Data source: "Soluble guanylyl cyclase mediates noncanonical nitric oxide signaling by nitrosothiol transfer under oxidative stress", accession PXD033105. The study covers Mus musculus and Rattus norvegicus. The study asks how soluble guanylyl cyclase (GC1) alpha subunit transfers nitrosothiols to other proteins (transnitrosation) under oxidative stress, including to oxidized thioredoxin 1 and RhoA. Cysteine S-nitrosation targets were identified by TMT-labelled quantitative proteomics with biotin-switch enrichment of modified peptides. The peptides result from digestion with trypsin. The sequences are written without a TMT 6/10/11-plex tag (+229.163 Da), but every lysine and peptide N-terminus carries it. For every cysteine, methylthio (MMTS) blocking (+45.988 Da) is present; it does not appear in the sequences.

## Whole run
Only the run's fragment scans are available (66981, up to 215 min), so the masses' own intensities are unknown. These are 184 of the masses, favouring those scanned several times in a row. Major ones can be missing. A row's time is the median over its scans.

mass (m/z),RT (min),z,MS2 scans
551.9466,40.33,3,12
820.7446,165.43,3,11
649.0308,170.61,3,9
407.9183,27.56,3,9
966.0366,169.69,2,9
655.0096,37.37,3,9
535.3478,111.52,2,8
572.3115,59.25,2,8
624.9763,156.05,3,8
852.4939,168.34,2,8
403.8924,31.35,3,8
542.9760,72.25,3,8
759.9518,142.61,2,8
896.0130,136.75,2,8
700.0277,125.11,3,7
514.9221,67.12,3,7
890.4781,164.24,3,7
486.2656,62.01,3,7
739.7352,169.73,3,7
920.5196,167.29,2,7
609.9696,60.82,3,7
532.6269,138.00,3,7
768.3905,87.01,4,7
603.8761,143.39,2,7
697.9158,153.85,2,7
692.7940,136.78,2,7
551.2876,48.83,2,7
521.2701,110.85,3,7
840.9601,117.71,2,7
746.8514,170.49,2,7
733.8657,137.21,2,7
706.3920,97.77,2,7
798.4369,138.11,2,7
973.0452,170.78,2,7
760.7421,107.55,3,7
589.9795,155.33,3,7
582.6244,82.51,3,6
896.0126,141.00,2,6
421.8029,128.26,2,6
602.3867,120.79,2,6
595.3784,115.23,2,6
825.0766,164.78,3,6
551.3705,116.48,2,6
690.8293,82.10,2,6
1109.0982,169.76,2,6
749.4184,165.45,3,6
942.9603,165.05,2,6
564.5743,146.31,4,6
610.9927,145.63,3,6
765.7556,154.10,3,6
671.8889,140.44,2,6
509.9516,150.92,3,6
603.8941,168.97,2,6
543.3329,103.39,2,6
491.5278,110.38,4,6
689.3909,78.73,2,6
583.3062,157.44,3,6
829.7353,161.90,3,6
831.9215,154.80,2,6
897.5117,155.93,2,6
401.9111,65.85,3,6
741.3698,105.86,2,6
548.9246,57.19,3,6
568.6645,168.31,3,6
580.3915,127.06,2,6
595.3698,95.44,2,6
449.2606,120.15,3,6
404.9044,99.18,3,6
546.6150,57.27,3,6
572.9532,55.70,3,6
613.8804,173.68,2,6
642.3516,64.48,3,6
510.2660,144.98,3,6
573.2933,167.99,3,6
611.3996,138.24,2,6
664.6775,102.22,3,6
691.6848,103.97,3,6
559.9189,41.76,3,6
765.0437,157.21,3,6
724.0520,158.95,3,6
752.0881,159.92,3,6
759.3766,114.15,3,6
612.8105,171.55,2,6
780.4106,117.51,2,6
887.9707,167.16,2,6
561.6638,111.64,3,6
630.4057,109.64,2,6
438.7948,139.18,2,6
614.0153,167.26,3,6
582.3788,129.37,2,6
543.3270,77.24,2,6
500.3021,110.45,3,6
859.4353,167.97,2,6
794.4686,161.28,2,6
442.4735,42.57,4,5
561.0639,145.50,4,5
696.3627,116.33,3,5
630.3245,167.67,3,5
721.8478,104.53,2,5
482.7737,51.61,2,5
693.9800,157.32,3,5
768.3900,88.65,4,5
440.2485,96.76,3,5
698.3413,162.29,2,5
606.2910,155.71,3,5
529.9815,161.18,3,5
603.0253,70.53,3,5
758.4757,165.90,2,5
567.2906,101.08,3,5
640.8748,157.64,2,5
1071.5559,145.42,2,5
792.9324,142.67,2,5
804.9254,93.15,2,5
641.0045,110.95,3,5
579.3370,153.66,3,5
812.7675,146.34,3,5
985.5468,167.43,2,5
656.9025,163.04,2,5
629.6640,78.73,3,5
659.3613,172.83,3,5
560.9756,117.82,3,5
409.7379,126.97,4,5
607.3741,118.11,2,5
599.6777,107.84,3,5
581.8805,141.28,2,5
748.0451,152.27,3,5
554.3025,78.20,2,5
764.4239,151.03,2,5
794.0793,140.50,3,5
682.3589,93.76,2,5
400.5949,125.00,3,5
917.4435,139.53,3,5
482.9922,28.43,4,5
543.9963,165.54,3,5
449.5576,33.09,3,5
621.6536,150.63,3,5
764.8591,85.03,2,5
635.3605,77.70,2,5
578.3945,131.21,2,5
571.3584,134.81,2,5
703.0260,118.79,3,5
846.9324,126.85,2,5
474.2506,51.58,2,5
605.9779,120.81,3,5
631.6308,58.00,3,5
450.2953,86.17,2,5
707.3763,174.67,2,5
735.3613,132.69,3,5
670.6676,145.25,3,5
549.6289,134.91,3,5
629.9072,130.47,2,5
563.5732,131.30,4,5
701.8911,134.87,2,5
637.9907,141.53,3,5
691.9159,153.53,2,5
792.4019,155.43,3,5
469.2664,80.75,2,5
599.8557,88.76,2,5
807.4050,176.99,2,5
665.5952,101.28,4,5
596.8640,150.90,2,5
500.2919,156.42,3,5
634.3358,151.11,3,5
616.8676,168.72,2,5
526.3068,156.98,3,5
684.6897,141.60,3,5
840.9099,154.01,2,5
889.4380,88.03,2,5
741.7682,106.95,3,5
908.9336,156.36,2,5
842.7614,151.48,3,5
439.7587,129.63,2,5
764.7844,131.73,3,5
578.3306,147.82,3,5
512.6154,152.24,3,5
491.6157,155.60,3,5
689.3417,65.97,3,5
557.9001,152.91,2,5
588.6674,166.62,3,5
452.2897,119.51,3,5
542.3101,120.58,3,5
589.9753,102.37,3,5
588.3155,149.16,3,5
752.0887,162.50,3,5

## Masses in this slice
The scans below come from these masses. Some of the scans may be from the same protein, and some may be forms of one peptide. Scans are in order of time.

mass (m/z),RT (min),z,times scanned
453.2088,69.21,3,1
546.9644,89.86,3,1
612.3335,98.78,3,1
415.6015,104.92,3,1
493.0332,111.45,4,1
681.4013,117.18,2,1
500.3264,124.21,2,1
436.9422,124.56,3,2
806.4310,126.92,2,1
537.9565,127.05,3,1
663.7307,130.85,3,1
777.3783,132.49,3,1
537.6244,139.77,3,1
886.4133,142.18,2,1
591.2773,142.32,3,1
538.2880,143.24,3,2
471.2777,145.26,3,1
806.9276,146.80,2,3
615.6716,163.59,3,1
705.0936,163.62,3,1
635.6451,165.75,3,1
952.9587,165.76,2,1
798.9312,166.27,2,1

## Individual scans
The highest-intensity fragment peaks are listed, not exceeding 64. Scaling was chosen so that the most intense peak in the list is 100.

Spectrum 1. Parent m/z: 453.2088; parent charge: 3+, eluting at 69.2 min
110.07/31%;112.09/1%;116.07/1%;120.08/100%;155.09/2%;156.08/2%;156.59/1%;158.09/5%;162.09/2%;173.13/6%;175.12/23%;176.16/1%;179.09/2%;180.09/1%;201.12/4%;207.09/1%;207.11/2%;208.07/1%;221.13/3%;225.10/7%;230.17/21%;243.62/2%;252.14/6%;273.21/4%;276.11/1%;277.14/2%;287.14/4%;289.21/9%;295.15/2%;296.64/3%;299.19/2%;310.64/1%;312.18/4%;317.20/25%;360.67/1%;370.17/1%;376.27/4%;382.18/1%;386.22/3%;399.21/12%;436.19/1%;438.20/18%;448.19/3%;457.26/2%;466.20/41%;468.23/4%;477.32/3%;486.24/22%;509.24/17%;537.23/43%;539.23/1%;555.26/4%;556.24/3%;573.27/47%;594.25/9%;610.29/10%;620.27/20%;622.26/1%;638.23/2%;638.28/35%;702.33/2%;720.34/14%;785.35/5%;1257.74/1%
Best candidate: SCATFSSSHR
Assignment confidence: 99%
Peak labels: {"120.08": "imm. F", "573.27": "y5", "537.23": "b3", "466.20": "b2", "638.28": "b4", "110.07": "imm. H", "317.20": "b1", "175.12": "y1", "486.24": "y4", "230.17": "intact tag", "620.27": "b4-H2O", "438.20": "a2", "509.24": "a3", "720.34": "y6", "399.21": "y3", "610.29": "a4", "289.21": "a1", "225.10": "SH internal", "158.09": "y1-NH3", "785.35": "b5", "312.18": "y2", "555.26": "y5-H2O", "287.14": "y5²⁺", "468.23": "y4-H2O", "556.24": "y5-NH3", "448.19": "b2-H2O", "295.15": "y2-NH3", "243.62": "y4²⁺", "702.33": "y6-H2O", "112.09": "imm. R-NH3", "207.09": "SH-H2O internal", "382.18": "y3-NH3", "156.59": "y2²⁺", "360.67": "y6²⁺"}

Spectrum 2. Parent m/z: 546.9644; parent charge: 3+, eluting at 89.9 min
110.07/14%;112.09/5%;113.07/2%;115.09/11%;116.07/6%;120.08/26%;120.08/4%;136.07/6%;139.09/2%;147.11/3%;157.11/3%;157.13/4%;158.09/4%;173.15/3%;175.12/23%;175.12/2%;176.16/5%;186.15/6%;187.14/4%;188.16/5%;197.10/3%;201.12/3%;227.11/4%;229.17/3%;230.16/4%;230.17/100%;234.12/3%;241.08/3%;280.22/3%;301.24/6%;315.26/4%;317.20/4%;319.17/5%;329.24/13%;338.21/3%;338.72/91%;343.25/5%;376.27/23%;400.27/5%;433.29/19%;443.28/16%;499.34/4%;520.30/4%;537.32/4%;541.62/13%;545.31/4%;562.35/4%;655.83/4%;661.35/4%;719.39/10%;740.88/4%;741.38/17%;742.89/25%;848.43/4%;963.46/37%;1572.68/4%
Best candidate: VNFEEDSRGK
Assignment confidence: 99%
Peak labels: {"230.17": "intact tag", "338.72": "y4²⁺", "963.46": "b6", "120.08": "imm. F", "376.27": "y1", "433.29": "y2", "443.28": "b2", "329.24": "b1", "719.39": "b4", "301.24": "a1", "112.09": "imm. R-NH3", "562.35": "a3", "848.43": "b5", "655.83": "y9²⁺"}

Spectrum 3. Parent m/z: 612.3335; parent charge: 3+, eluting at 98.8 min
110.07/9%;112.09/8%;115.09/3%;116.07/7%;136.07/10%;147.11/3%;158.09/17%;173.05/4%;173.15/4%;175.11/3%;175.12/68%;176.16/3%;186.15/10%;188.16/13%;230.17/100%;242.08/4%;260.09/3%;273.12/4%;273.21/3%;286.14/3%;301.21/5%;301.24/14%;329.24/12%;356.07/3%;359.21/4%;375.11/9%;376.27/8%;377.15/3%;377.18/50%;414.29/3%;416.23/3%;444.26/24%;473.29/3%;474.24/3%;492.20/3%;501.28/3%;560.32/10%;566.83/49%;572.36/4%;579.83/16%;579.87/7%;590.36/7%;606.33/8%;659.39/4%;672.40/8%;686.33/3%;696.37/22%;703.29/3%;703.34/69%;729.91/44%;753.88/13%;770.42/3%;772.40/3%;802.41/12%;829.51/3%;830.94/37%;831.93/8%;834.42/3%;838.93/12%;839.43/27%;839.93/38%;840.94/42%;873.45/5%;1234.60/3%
Best candidate: VDGSDVALKDSDR
Assignment confidence: 99%
Peak labels: {"230.17": "intact tag", "703.34": "b5", "175.12": "y1", "377.18": "y3", "566.83": "y8²⁺", "729.91": "b10²⁺", "830.94": "b12²⁺", "444.26": "b2", "696.37": "y11²⁺", "158.09": "y1-NH3", "301.24": "a1", "753.88": "y12²⁺", "329.24": "b1", "802.41": "b6", "560.32": "KDS internal", "375.11": "DGSD internal", "672.40": "b9²⁺", "112.09": "imm. R-NH3", "606.33": "prec-H2O³⁺", "873.45": "b7", "273.12": "y2-NH3", "173.05": "DG internal", "242.08": "DGS-H2O internal", "501.28": "b3", "473.29": "a3", "492.20": "y4", "416.23": "y5-H2O²⁺", "286.14": "DVA internal", "260.09": "DGS internal"}

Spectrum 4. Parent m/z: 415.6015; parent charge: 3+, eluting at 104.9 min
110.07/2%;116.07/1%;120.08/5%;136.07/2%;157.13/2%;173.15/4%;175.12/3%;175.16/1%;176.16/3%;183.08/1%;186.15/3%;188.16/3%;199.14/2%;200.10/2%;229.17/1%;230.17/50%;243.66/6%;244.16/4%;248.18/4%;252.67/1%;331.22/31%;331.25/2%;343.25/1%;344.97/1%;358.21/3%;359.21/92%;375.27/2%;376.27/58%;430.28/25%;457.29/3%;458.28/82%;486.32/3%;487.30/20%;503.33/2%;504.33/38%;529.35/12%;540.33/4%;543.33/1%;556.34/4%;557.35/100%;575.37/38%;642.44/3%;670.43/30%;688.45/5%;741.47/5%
Best candidate: EVVIAQK
Assignment confidence: 99%
Peak labels: {"557.35": "b3", "359.21": "b1", "458.28": "b2", "376.27": "y1", "230.17": "intact tag", "575.37": "y3", "504.33": "y2", "331.22": "a1", "670.43": "b4", "430.28": "a2", "487.30": "y2-NH3", "529.35": "a3", "741.47": "b5", "688.45": "y4", "244.16": "y2-NH3²⁺", "486.32": "y2-H2O", "642.44": "a4", "200.10": "AQ internal", "199.14": "VV internal", "252.67": "y2²⁺"}

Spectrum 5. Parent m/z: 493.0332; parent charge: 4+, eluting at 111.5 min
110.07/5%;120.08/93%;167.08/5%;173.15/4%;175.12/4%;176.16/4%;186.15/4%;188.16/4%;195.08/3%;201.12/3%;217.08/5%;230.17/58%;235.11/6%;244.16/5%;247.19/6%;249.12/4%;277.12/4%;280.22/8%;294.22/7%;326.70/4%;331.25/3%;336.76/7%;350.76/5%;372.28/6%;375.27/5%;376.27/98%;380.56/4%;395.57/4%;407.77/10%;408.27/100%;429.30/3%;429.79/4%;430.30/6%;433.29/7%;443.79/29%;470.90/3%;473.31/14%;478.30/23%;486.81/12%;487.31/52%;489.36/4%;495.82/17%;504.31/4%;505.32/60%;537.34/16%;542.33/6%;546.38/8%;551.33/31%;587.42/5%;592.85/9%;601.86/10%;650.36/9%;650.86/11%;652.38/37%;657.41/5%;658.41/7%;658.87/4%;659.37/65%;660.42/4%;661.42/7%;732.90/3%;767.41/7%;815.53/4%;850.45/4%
Best candidate: KIDASQTDFEK
Assignment confidence: 99%
Peak labels: {"408.27": "b3²⁺", "376.27": "y1", "120.08": "imm. F", "659.37": "b8²⁺", "505.32": "y2", "230.17": "intact tag", "487.31": "b5²⁺", "652.38": "y3", "551.33": "b6²⁺", "443.79": "b4²⁺", "478.30": "b5-H2O²⁺", "650.86": "b8-NH3²⁺", "601.86": "b7²⁺", "592.85": "b7-H2O²⁺", "650.36": "b8-H2O²⁺", "767.41": "y4", "294.22": "b1²⁺", "542.33": "b6-H2O²⁺", "350.76": "b2²⁺", "587.42": "b1", "244.16": "y2-H2O²⁺", "217.08": "TD internal", "326.70": "y3²⁺", "277.12": "FE internal", "850.45": "y5-H2O", "249.12": "FE-CO internal", "815.53": "b3", "732.90": "b9²⁺"}

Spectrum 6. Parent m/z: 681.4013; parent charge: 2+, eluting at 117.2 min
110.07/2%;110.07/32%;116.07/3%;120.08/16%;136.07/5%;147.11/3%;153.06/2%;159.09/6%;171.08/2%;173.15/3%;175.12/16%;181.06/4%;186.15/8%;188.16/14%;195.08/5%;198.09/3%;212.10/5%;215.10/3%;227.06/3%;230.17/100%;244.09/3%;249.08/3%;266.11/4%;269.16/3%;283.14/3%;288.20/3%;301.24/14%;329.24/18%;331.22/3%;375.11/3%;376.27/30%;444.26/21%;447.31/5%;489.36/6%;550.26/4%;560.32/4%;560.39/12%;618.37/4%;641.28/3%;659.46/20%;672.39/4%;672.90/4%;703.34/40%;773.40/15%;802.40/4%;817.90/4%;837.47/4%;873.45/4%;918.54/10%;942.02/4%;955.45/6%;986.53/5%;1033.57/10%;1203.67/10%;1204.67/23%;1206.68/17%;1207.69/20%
Compared with scan 3, the neutral mass is about 473.19 Da lighter. Shared peaks include scan 3's b1, b2, b5, b6 and b7.
Best candidate: VDGSDVALK
Assignment confidence: 99%
Peak labels: {"230.17": "intact tag", "703.34": "b5", "376.27": "y1", "444.26": "b2", "659.46": "y4", "329.24": "b1", "301.24": "a1", "560.39": "y3", "918.54": "y7", "1033.57": "y8", "489.36": "y2", "986.53": "b8", "672.90": "prec-NH3²⁺", "873.45": "b7", "802.40": "b6", "672.39": "prec-H2O²⁺", "375.11": "DGSD internal"}

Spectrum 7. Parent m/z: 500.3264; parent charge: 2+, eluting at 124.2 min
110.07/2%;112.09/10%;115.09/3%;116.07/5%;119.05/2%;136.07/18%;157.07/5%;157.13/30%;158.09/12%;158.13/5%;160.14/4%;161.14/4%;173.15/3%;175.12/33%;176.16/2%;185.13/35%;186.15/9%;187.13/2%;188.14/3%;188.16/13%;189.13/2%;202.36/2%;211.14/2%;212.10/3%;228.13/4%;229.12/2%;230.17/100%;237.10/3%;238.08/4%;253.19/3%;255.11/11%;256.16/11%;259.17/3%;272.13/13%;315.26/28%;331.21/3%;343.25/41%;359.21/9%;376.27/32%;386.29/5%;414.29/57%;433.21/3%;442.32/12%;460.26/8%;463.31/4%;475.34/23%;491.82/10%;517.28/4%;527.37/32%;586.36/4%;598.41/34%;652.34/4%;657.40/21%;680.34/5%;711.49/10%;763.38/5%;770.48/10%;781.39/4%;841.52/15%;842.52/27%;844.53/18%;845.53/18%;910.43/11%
Best candidate: IALALNR
Assignment confidence: 98%
Peak labels: {"230.17": "intact tag", "414.29": "b2", "343.25": "b1", "598.41": "b4", "175.12": "y1", "527.37": "b3", "315.26": "a1", "657.40": "y6", "272.13": "y2-NH3", "158.09": "y1-NH3", "256.16": "ALA internal", "491.82": "prec-NH3²⁺", "711.49": "b5", "112.09": "imm. R-NH3", "386.29": "a2", "586.36": "y5"}

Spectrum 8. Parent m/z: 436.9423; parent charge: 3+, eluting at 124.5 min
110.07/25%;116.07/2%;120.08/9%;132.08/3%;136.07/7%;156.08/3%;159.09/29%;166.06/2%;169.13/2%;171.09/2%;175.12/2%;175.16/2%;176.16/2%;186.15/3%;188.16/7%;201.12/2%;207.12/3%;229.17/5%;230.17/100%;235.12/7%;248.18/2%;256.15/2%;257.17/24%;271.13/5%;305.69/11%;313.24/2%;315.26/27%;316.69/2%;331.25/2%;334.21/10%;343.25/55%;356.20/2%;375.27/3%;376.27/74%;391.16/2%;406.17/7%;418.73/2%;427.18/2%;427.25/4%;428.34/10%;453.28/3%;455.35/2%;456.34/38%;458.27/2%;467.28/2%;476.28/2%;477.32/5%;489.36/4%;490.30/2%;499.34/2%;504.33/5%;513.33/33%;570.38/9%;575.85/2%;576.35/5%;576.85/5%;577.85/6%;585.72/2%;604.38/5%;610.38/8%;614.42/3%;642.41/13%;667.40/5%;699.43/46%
Best candidate: LIWGPHK
Assignment confidence: 99%
Peak labels: {"230.17": "intact tag", "376.27": "y1", "343.25": "b1", "699.43": "b4", "456.34": "b2", "513.33": "y2", "159.09": "imm. W", "315.26": "a1", "110.07": "imm. H", "257.17": "y2²⁺", "642.41": "b3", "305.69": "y3²⁺", "428.34": "a2", "334.21": "y4²⁺", "610.38": "y3", "235.12": "PH internal", "667.40": "y4", "427.25": "y5²⁺", "207.12": "PH-CO internal", "614.42": "a3", "458.27": "b6-H2O²⁺", "467.28": "b6²⁺", "418.73": "y5-NH3²⁺"}

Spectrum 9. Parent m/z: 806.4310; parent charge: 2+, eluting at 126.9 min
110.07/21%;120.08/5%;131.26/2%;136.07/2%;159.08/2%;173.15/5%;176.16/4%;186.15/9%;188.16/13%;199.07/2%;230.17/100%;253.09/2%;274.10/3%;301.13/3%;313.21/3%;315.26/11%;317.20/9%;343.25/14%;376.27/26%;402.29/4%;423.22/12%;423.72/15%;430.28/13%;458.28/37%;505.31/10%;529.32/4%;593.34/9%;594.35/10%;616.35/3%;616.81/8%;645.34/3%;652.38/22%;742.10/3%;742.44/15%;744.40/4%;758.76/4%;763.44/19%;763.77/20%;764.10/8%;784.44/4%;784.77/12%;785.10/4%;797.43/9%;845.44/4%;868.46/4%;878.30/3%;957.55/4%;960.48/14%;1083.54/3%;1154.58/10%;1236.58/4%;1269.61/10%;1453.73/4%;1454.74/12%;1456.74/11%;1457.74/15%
Relative to scan 5, this peptide measures about 357.26 Da lighter. The peaks in common include that scan's y1, y2 and y3. Moved by the same mass: that scan's b3 to 458.28 (b2 here).
Best candidate: IDASQTDFEK
Assignment confidence: 99%
Peak labels: {"230.17": "intact tag", "458.28": "b2", "376.27": "y1", "652.38": "y3", "343.25": "b1", "960.48": "b7", "430.28": "a2", "315.26": "a1", "1154.58": "y8", "505.31": "y2", "1269.61": "y9", "797.43": "prec-H2O²⁺", "120.08": "imm. F", "529.32": "b3", "744.40": "b5", "1236.58": "b9", "868.46": "y5", "1083.54": "y7", "616.35": "b4", "274.10": "DAS internal"}

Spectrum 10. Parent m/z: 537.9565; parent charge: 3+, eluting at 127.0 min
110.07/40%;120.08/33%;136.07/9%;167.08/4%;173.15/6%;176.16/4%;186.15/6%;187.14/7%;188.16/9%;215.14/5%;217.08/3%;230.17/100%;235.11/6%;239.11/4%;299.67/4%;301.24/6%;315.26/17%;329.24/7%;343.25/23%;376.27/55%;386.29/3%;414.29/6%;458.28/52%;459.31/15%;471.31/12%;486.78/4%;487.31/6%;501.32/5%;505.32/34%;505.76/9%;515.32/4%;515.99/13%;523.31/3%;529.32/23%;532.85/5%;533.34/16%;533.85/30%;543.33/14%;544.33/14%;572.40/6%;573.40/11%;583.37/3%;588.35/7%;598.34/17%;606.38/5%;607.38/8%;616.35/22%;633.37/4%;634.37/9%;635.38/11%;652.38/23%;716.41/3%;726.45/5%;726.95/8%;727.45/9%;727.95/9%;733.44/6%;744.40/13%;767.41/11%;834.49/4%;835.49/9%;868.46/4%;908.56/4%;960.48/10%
The same neutral mass as scan 9, in a different charge state and at about the same time. The peaks in common include scan 9's b3, b4, b5, b7, y1, y2, y3 and y5.
Best candidate: IDASQTDFEK
Assignment confidence: 99%
Peak labels: {"230.17": "intact tag", "376.27": "y1", "458.28": "b2", "505.32": "y2", "120.08": "imm. F", "529.32": "b3", "652.38": "y3", "343.25": "b1", "616.35": "b4", "598.34": "b4-H2O", "315.26": "a1", "744.40": "b5", "767.41": "y4", "960.48": "b7", "634.37": "y3-H2O", "588.35": "a4", "487.31": "y2-H2O", "501.32": "a3", "868.46": "y5", "716.41": "a5", "217.08": "TD internal"}

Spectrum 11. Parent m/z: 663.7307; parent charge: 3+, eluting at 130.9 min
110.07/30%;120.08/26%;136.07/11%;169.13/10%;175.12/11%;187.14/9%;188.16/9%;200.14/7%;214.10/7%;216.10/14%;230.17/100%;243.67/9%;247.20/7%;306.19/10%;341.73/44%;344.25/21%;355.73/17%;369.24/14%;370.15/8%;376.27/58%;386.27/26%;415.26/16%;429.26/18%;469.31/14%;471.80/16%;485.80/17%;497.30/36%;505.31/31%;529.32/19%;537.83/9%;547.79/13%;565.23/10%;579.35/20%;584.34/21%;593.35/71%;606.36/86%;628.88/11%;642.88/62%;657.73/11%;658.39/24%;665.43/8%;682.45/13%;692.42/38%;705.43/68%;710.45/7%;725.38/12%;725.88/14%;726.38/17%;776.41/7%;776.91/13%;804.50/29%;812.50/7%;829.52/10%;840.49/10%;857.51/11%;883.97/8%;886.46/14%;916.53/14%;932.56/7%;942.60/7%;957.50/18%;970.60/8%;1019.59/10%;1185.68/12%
Best candidate: RQPVFISQVVTEK
Assignment confidence: 99%
Peak labels: {"230.17": "intact tag", "606.36": "y3", "593.35": "b8²⁺", "705.43": "y4", "642.88": "b9²⁺", "376.27": "y1", "692.42": "b10²⁺", "497.30": "b2-NH3", "505.31": "y2", "804.50": "y5", "120.08": "imm. F", "386.27": "b1", "584.34": "b8-H2O²⁺", "529.32": "b7²⁺", "429.26": "b5²⁺", "355.73": "b4²⁺", "485.80": "b6²⁺", "216.10": "SQ internal", "682.45": "a4", "1185.68": "b8", "657.73": "prec-H2O³⁺", "857.51": "b5", "829.52": "a5", "840.49": "b5-NH3", "1019.59": "y7", "306.19": "b3²⁺", "970.60": "b6", "942.60": "a6", "932.56": "y6", "710.45": "b4"}

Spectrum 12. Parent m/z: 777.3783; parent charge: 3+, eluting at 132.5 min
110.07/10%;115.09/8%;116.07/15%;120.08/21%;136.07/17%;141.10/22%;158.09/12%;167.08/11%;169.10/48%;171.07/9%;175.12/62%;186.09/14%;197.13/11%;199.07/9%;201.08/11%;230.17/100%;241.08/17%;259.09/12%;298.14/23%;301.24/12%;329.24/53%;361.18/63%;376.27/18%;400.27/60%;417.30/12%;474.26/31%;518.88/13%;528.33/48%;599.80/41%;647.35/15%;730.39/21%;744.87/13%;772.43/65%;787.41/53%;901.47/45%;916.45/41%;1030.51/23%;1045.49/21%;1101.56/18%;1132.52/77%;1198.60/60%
Best candidate: VAQSDGEESPAEEGQLLGER
Assignment confidence: 99%
Peak labels: {"230.17": "intact tag", "1132.52": "b9", "772.43": "y7", "361.18": "y3", "175.12": "y1", "400.27": "b2", "1198.60": "y11", "787.41": "b6", "329.24": "b1", "528.33": "b3", "169.10": "PA internal", "901.47": "y8", "916.45": "b7", "599.80": "y11²⁺", "474.26": "y4", "1030.51": "y9", "298.14": "PAE internal", "141.10": "PA-CO internal", "1045.49": "b8", "730.39": "b5", "241.08": "EE-H2O internal", "186.09": "GQ internal", "158.09": "y1-NH3", "301.24": "a1", "259.09": "EE internal", "201.08": "AE internal"}

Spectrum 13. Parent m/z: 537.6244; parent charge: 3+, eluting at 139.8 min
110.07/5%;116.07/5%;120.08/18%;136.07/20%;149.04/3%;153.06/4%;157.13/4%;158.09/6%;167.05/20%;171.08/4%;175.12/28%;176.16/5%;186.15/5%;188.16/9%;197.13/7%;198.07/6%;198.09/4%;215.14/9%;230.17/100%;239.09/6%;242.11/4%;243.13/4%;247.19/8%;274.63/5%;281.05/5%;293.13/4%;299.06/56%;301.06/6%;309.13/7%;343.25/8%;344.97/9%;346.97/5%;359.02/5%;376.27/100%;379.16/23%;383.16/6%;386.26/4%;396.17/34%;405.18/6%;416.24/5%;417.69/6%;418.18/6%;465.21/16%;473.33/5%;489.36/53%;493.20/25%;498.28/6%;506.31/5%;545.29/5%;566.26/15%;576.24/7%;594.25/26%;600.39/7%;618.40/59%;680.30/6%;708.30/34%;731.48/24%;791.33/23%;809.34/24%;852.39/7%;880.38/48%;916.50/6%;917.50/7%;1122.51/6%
Best candidate: CNTNTAIELK
Assignment confidence: 99%
Peak labels: {"376.27": "y1", "230.17": "intact tag", "618.40": "y3", "489.36": "y2", "880.38": "b6", "708.30": "b4", "594.25": "b3", "493.20": "b2", "731.48": "y4", "809.34": "b5", "791.33": "b5-H2O", "379.16": "b1", "465.21": "a2", "566.26": "a3", "215.14": "IE-CO internal", "576.24": "b3-H2O", "600.39": "y3-H2O", "852.39": "a6", "680.30": "a4", "1122.51": "b8", "243.13": "IE internal"}

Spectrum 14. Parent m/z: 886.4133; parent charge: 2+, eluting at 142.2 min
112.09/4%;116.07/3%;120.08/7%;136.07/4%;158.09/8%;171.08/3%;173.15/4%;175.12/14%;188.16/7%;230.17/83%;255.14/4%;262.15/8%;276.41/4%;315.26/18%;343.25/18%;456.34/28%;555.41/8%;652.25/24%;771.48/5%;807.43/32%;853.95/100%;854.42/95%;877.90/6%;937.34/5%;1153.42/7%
Best candidate: LLVTDM[Oxidation]SDAEQCR
Assignment confidence: 99%
Peak labels: {"854.42": "prec-CH4SO²⁺", "230.17": "intact tag", "456.34": "b2", "652.25": "y5", "315.26": "a1", "343.25": "b1", "175.12": "y1", "555.41": "b3", "158.09": "y1-NH3", "1153.42": "y10-CH4SO", "877.90": "prec-NH3²⁺", "937.34": "y8-CH4SO", "771.48": "b5", "112.09": "imm. R-NH3"}

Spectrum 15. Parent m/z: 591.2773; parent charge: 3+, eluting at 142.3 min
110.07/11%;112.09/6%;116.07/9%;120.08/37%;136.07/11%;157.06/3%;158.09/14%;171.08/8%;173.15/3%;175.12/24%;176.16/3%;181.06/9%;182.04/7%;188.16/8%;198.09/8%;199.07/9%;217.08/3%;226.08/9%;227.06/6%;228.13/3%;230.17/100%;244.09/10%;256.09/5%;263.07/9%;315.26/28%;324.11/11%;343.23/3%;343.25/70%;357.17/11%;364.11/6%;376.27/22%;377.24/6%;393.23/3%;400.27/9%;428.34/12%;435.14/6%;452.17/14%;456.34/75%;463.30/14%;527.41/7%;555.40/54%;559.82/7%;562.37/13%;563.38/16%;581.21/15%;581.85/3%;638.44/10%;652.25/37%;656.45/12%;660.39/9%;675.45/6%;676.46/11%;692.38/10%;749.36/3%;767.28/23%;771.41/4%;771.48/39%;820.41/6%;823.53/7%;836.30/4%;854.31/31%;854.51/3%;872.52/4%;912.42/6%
The same neutral mass as scan 14, in a different charge state and at about the same time. Shared peaks include scan 14's b1, b2, b3, b5, y1 and y5.
Best candidate: LLVTDM[Oxidation]SDAEQCR
Assignment confidence: 99%
Peak labels: {"230.17": "intact tag", "456.34": "b2", "343.25": "b1", "555.40": "b3", "771.48": "b5", "652.25": "y5", "854.31": "y7", "315.26": "a1", "175.12": "y1", "767.28": "y6", "581.21": "y4", "158.09": "y1-NH3", "452.17": "y3", "656.45": "b4", "428.34": "a2", "324.11": "y2", "638.44": "b4-H2O", "199.07": "TD-H2O internal", "263.07": "DM[Oxidation] internal", "527.41": "a3", "435.14": "y3-NH3", "364.11": "TDM[Oxidation] internal", "112.09": "imm. R-NH3", "836.30": "y7-H2O", "854.51": "b6-CH4SO", "217.08": "TD internal"}

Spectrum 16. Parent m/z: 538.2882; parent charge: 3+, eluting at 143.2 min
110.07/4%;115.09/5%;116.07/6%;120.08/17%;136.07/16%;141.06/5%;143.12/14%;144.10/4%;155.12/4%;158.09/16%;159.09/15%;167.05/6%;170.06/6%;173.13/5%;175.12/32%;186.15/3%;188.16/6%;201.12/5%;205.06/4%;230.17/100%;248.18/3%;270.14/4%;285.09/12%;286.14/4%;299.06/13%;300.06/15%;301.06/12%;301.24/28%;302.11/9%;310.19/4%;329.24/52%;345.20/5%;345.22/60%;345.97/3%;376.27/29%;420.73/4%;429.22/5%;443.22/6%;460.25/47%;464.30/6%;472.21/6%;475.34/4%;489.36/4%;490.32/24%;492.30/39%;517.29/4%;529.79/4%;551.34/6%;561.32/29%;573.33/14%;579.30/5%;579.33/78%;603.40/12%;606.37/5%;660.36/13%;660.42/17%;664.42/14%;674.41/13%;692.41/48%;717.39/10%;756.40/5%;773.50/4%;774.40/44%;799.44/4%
Best candidate: VYSIM[Oxidation]GGSIDGLR
Assignment confidence: 99%
Peak labels: {"230.17": "intact tag", "579.33": "b3", "345.22": "y3", "329.24": "b1", "692.41": "b4", "460.25": "y4", "774.40": "y8", "492.30": "b2", "175.12": "y1", "561.32": "b3-H2O", "301.24": "a1", "136.07": "imm. Y", "158.09": "y1-NH3", "573.33": "y5", "664.42": "a4", "674.41": "b4-H2O", "660.36": "y6", "717.39": "y7", "551.34": "a3", "443.22": "y4-NH3", "464.30": "a2", "756.40": "y8-H2O", "201.12": "SI internal", "173.13": "SI-CO internal", "286.14": "IDG internal", "205.06": "M[Oxidation]G internal"}

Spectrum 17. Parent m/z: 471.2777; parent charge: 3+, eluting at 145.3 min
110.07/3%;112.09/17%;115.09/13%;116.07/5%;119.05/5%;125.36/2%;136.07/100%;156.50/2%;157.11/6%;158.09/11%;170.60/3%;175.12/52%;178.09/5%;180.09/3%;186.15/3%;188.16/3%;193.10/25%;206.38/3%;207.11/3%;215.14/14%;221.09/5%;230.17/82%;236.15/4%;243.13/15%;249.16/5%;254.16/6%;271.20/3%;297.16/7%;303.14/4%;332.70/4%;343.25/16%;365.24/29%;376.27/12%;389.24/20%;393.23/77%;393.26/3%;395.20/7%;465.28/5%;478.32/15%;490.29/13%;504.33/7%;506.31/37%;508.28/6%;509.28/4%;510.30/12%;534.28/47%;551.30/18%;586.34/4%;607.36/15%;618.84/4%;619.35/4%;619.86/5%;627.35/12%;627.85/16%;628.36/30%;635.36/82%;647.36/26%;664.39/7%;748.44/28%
Best candidate: YLELLGYRR
Assignment confidence: 99%
Peak labels: {"136.07": "imm. Y", "230.17": "intact tag", "635.36": "b3", "393.23": "b1", "175.12": "y1", "534.28": "y4-NH3", "506.31": "b2", "365.24": "a1", "748.44": "b4", "647.36": "y5-NH3", "193.10": "GY-CO internal", "389.24": "y6²⁺", "551.30": "y4", "112.09": "imm. R-NH3", "478.32": "a2", "607.36": "a3", "243.13": "LE internal", "215.14": "LE-CO internal", "510.30": "y8²⁺", "158.09": "y1-NH3", "664.39": "y5", "157.11": "y1-H2O", "619.86": "b8²⁺ 13C", "221.09": "GY internal", "465.28": "prec-H2O³⁺", "619.35": "b8²⁺", "332.70": "y5²⁺"}

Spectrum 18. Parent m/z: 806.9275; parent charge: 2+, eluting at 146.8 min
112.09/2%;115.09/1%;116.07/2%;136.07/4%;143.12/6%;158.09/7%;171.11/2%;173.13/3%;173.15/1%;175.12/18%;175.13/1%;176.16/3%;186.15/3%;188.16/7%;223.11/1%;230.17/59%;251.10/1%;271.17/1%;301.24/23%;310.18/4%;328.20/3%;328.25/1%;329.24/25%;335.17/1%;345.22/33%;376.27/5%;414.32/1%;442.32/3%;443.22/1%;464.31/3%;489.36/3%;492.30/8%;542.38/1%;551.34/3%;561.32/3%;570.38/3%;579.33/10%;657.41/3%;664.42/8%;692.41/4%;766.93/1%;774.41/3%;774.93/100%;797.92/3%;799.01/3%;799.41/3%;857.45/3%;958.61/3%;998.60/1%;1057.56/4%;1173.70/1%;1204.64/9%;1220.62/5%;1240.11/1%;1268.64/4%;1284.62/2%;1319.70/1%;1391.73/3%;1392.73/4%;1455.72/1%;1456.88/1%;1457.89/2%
Same neutral mass as scan 16, at another charge, but 4 min later. Recurring here: scan 16's b1, b2, b3, b4, y1, y3 and y8.
Best candidate: VYSIM[Oxidation]GGSIDGLR
Assignment confidence: 99%
Peak labels: {"774.93": "prec-CH4SO²⁺", "230.17": "intact tag", "345.22": "y3", "329.24": "b1", "301.24": "a1", "175.12": "y1", "579.33": "b3", "1204.64": "b10-CH4SO", "492.30": "b2", "664.42": "a4", "158.09": "y1-NH3", "1220.62": "y12-CH4SO", "136.07": "imm. Y", "1268.64": "b10", "1057.56": "y11-CH4SO", "692.41": "b4", "551.34": "a3", "797.92": "prec-H2O²⁺", "774.41": "y8", "328.20": "y3-NH3", "561.32": "b3-H2O", "464.31": "a2", "857.45": "y9-CH4SO", "1284.62": "y12", "112.09": "imm. R-NH3", "271.17": "y2-NH3", "443.22": "y4-NH3"}

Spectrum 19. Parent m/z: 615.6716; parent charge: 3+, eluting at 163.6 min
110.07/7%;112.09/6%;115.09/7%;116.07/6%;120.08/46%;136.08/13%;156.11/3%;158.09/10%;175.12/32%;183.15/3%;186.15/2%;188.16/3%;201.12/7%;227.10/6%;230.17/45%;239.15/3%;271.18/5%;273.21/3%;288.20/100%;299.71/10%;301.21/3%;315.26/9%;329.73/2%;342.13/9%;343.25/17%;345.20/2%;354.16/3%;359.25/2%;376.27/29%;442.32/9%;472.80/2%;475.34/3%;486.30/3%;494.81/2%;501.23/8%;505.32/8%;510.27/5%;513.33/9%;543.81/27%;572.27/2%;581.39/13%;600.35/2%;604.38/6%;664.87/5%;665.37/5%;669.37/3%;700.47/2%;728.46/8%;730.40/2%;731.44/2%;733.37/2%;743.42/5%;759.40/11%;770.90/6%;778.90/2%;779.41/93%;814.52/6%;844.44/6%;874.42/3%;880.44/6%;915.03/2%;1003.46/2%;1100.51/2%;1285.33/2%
Best candidate: LVRFPEDLENDIR
Assignment confidence: 99%
Peak labels: {"288.20": "y2", "779.41": "b11²⁺", "120.08": "imm. F", "230.17": "intact tag", "175.12": "y1", "543.81": "b7²⁺", "343.25": "b1", "581.39": "b3-NH3", "759.40": "y6", "158.09": "y1-NH3", "299.71": "b3²⁺", "342.13": "PED internal", "442.32": "b2", "315.26": "a1", "728.46": "b4-NH3", "227.10": "PE internal", "770.90": "b11-NH3²⁺", "112.09": "imm. R-NH3", "271.18": "y2-NH3", "665.37": "b9²⁺ 13C", "664.87": "b9²⁺", "486.30": "b6²⁺", "874.42": "y7", "1100.51": "y9", "1003.46": "y8", "600.35": "b8²⁺"}

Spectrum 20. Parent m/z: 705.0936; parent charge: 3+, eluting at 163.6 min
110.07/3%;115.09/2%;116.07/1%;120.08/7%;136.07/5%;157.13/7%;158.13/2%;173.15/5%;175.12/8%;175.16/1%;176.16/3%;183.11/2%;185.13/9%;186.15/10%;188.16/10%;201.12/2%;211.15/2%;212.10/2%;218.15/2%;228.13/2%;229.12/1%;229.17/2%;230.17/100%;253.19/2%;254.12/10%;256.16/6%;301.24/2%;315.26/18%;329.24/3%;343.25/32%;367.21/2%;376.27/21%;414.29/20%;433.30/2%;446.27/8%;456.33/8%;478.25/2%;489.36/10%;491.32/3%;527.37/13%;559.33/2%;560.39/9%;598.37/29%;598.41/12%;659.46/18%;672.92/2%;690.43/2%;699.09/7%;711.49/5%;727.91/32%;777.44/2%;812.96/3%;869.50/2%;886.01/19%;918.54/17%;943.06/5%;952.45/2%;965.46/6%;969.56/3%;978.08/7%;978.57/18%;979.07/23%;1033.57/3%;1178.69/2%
Against scan 6, the neutral mass is about 751.47 Da heavier. Recurring here: that scan's y1, y2, y3, y4, y7 and y8.
Best candidate: IALALNRVDGSDVALK
Assignment confidence: 99%
Peak labels: {"230.17": "intact tag", "727.91": "b12²⁺", "343.25": "b1", "598.37": "b9²⁺", "376.27": "y1", "414.29": "b2", "886.01": "y15²⁺", "315.26": "a1", "659.46": "y4", "918.54": "y7", "527.37": "b3", "598.41": "b4", "489.36": "y2", "185.13": "AL internal", "560.39": "y3", "157.13": "AL-CO internal", "699.09": "prec-H2O³⁺", "256.16": "ALA internal", "711.49": "b5", "491.32": "b7²⁺", "812.96": "b14²⁺", "1033.57": "y8", "869.50": "b15²⁺", "777.44": "b13²⁺", "228.13": "LN internal"}

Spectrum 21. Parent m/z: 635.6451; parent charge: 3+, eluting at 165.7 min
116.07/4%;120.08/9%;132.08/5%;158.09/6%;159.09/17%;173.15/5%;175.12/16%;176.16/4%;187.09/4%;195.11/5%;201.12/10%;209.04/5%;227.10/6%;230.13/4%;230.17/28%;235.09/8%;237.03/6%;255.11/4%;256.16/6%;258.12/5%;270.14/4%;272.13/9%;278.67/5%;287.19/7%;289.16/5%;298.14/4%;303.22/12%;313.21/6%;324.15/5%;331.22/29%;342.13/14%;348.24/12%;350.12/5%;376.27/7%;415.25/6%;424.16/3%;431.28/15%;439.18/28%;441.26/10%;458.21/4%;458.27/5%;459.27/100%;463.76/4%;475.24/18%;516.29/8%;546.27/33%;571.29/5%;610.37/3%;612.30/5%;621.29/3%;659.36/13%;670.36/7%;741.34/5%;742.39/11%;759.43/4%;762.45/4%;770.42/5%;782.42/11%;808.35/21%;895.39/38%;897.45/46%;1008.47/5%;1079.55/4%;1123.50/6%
Best candidate: TQPPEDISCIAWNR
Assignment confidence: 90%
Peak labels: {"459.27": "b2", "897.45": "b6", "895.39": "y7", "546.27": "y4", "331.22": "b1", "230.17": "intact tag", "439.18": "PPED internal", "808.35": "y6", "475.24": "y3", "159.09": "imm. W", "175.12": "y1", "431.28": "a2", "342.13": "PED internal", "659.36": "y5", "303.22": "a1", "782.42": "b5", "441.26": "b2-H2O", "201.12": "IS internal", "272.13": "y2-NH3", "237.03": "SC internal", "227.10": "PE internal", "158.09": "y1-NH3", "1123.50": "y9", "289.16": "y2", "1008.47": "y8", "209.04": "SC-CO internal", "195.11": "PP internal", "324.15": "PPE internal", "258.12": "AW internal", "350.12": "ISC internal", "1079.55": "b8-H2O", "458.21": "y3-NH3", "230.13": "AW-CO internal"}

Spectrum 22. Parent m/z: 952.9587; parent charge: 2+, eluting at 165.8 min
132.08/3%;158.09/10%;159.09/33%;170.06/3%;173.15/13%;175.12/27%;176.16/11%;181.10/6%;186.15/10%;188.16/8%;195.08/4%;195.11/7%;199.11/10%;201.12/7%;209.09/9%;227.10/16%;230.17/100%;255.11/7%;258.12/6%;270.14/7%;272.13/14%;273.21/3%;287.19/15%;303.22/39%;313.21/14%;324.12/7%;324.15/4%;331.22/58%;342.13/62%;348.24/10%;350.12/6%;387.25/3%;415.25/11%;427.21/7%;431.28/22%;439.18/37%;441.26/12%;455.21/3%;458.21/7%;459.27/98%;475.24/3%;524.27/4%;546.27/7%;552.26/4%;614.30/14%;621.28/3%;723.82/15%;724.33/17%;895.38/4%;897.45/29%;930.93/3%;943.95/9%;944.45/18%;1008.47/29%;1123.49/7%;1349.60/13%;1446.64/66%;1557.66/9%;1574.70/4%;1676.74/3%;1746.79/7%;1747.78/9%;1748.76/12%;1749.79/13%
Same neutral mass as scan 21, at another charge and at about the same time. The peaks in common include that scan's b2, b6, y1, y3, y4, y7, y8 and y9.
Best candidate: TQPPEDISCIAWNR
Assignment confidence: 99%
Peak labels: {"230.17": "intact tag", "459.27": "b2", "1446.64": "y12", "342.13": "PED internal", "331.22": "b1", "303.22": "a1", "439.18": "PPED internal", "159.09": "imm. W", "1008.47": "y8", "897.45": "b6", "175.12": "y1", "431.28": "a2", "944.45": "prec-NH3²⁺", "724.33": "y12²⁺ 13C", "227.10": "PE internal", "723.82": "y12²⁺", "272.13": "y2-NH3", "1349.60": "y11", "441.26": "b2-H2O", "199.11": "PE-CO internal", "158.09": "y1-NH3", "1557.66": "y13-NH3", "943.95": "prec-H2O²⁺", "209.09": "PE-H2O internal", "201.12": "IS internal", "1123.49": "y9", "458.21": "y3-NH3", "195.11": "PP internal", "546.27": "y4", "324.12": "PED-H2O internal", "350.12": "ISC internal", "258.12": "AW internal", "324.15": "PPE internal", "895.38": "y7", "1574.70": "y13", "552.26": "PPEDI internal", "455.21": "PEDI internal", "475.24": "y3"}

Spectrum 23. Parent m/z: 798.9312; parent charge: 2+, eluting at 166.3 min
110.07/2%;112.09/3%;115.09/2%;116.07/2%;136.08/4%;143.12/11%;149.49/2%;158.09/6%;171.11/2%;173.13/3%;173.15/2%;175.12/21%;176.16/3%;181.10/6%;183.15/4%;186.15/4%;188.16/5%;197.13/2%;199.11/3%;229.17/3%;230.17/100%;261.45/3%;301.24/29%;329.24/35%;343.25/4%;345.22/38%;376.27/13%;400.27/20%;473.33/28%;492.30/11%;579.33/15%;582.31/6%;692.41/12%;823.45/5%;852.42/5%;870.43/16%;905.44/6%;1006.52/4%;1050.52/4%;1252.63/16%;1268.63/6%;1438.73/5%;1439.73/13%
Against scan 18, this peptide measures about 15.99 Da lighter. The peaks in common include that scan's b1, b2, b3, b4, y1 and y3. Moved by the same mass: scan 18's b10 to 1252.63, y12 to 1268.63.
Best candidate: VYSIMGGSIDGLR
Assignment confidence: 99%
Peak labels: {"230.17": "intact tag", "345.22": "y3", "329.24": "b1", "301.24": "a1", "175.12": "y1", "1252.63": "b10", "579.33": "b3", "692.41": "b4", "492.30": "b2", "143.12": "GL-CO internal", "158.09": "y1-NH3", "905.44": "y9", "1268.63": "y12", "823.45": "b5", "136.08": "imm. Y", "1006.52": "b8-H2O", "112.09": "imm. R-NH3", "171.11": "GL internal"}

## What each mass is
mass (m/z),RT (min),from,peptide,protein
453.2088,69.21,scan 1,SCATFSSSHR,Sec31a
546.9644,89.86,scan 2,VNFEEDSRGK,Sec31a
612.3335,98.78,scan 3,VDGSDVALKDSDR,Sec31a
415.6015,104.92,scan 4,EVVIAQK,Sec31a
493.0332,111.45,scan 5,KIDASQTDFEK,Sec31a
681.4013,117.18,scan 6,VDGSDVALK,Sec31a
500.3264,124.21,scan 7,IALALNR,Sec31a
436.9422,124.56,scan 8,LIWGPHK,Sec31a
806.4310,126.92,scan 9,IDASQTDFEK,Sec31a
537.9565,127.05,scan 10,IDASQTDFEK,Sec31a
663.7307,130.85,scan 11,RQPVFISQVVTEK,Sec31a
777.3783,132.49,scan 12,VAQSDGEESPAEEGQLLGER,Sec31a
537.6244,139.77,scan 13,CNTNTAIELK,Hat1
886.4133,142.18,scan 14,LLVTDM[Oxidation]SDAEQCR,Hat1
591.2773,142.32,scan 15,LLVTDM[Oxidation]SDAEQCR,Hat1
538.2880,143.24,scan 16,VYSIM[Oxidation]GGSIDGLR,Sec31a
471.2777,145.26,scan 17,YLELLGYRR,Sec31a
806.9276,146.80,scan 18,VYSIM[Oxidation]GGSIDGLR,Sec31a
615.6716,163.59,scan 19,LVRFPEDLENDIR,Hat1
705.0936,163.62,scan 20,IALALNRVDGSDVALK,Sec31a
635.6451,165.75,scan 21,TQPPEDISCIAWNR,Sec31a
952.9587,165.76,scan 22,TQPPEDISCIAWNR,Sec31a
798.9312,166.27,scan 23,VYSIMGGSIDGLR,Sec31a

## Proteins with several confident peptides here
- Scans 1, 2, 3, 4, 5, 6, 7, 8, 9, 10, 11, 12, 16, 17, 18, 20, 21, 22 and 23: 15 peptides of Protein transport protein Sec31A (Sec31a, Q9Z2Q1, Rattus norvegicus). These scans cover residues 59-68, 72-78, 112-118, 165-178, 330-342, 423-435, 460-470, 478-496 and 503-542 of its 1249 residues.
- Scans 13, 14, 15 and 19: 3 peptides of Histone acetyltransferase type B catalytic subunit (Hat1, Q5M939, Rattus norvegicus). These scans cover residues 27-49 and 337-349 of its 419 residues.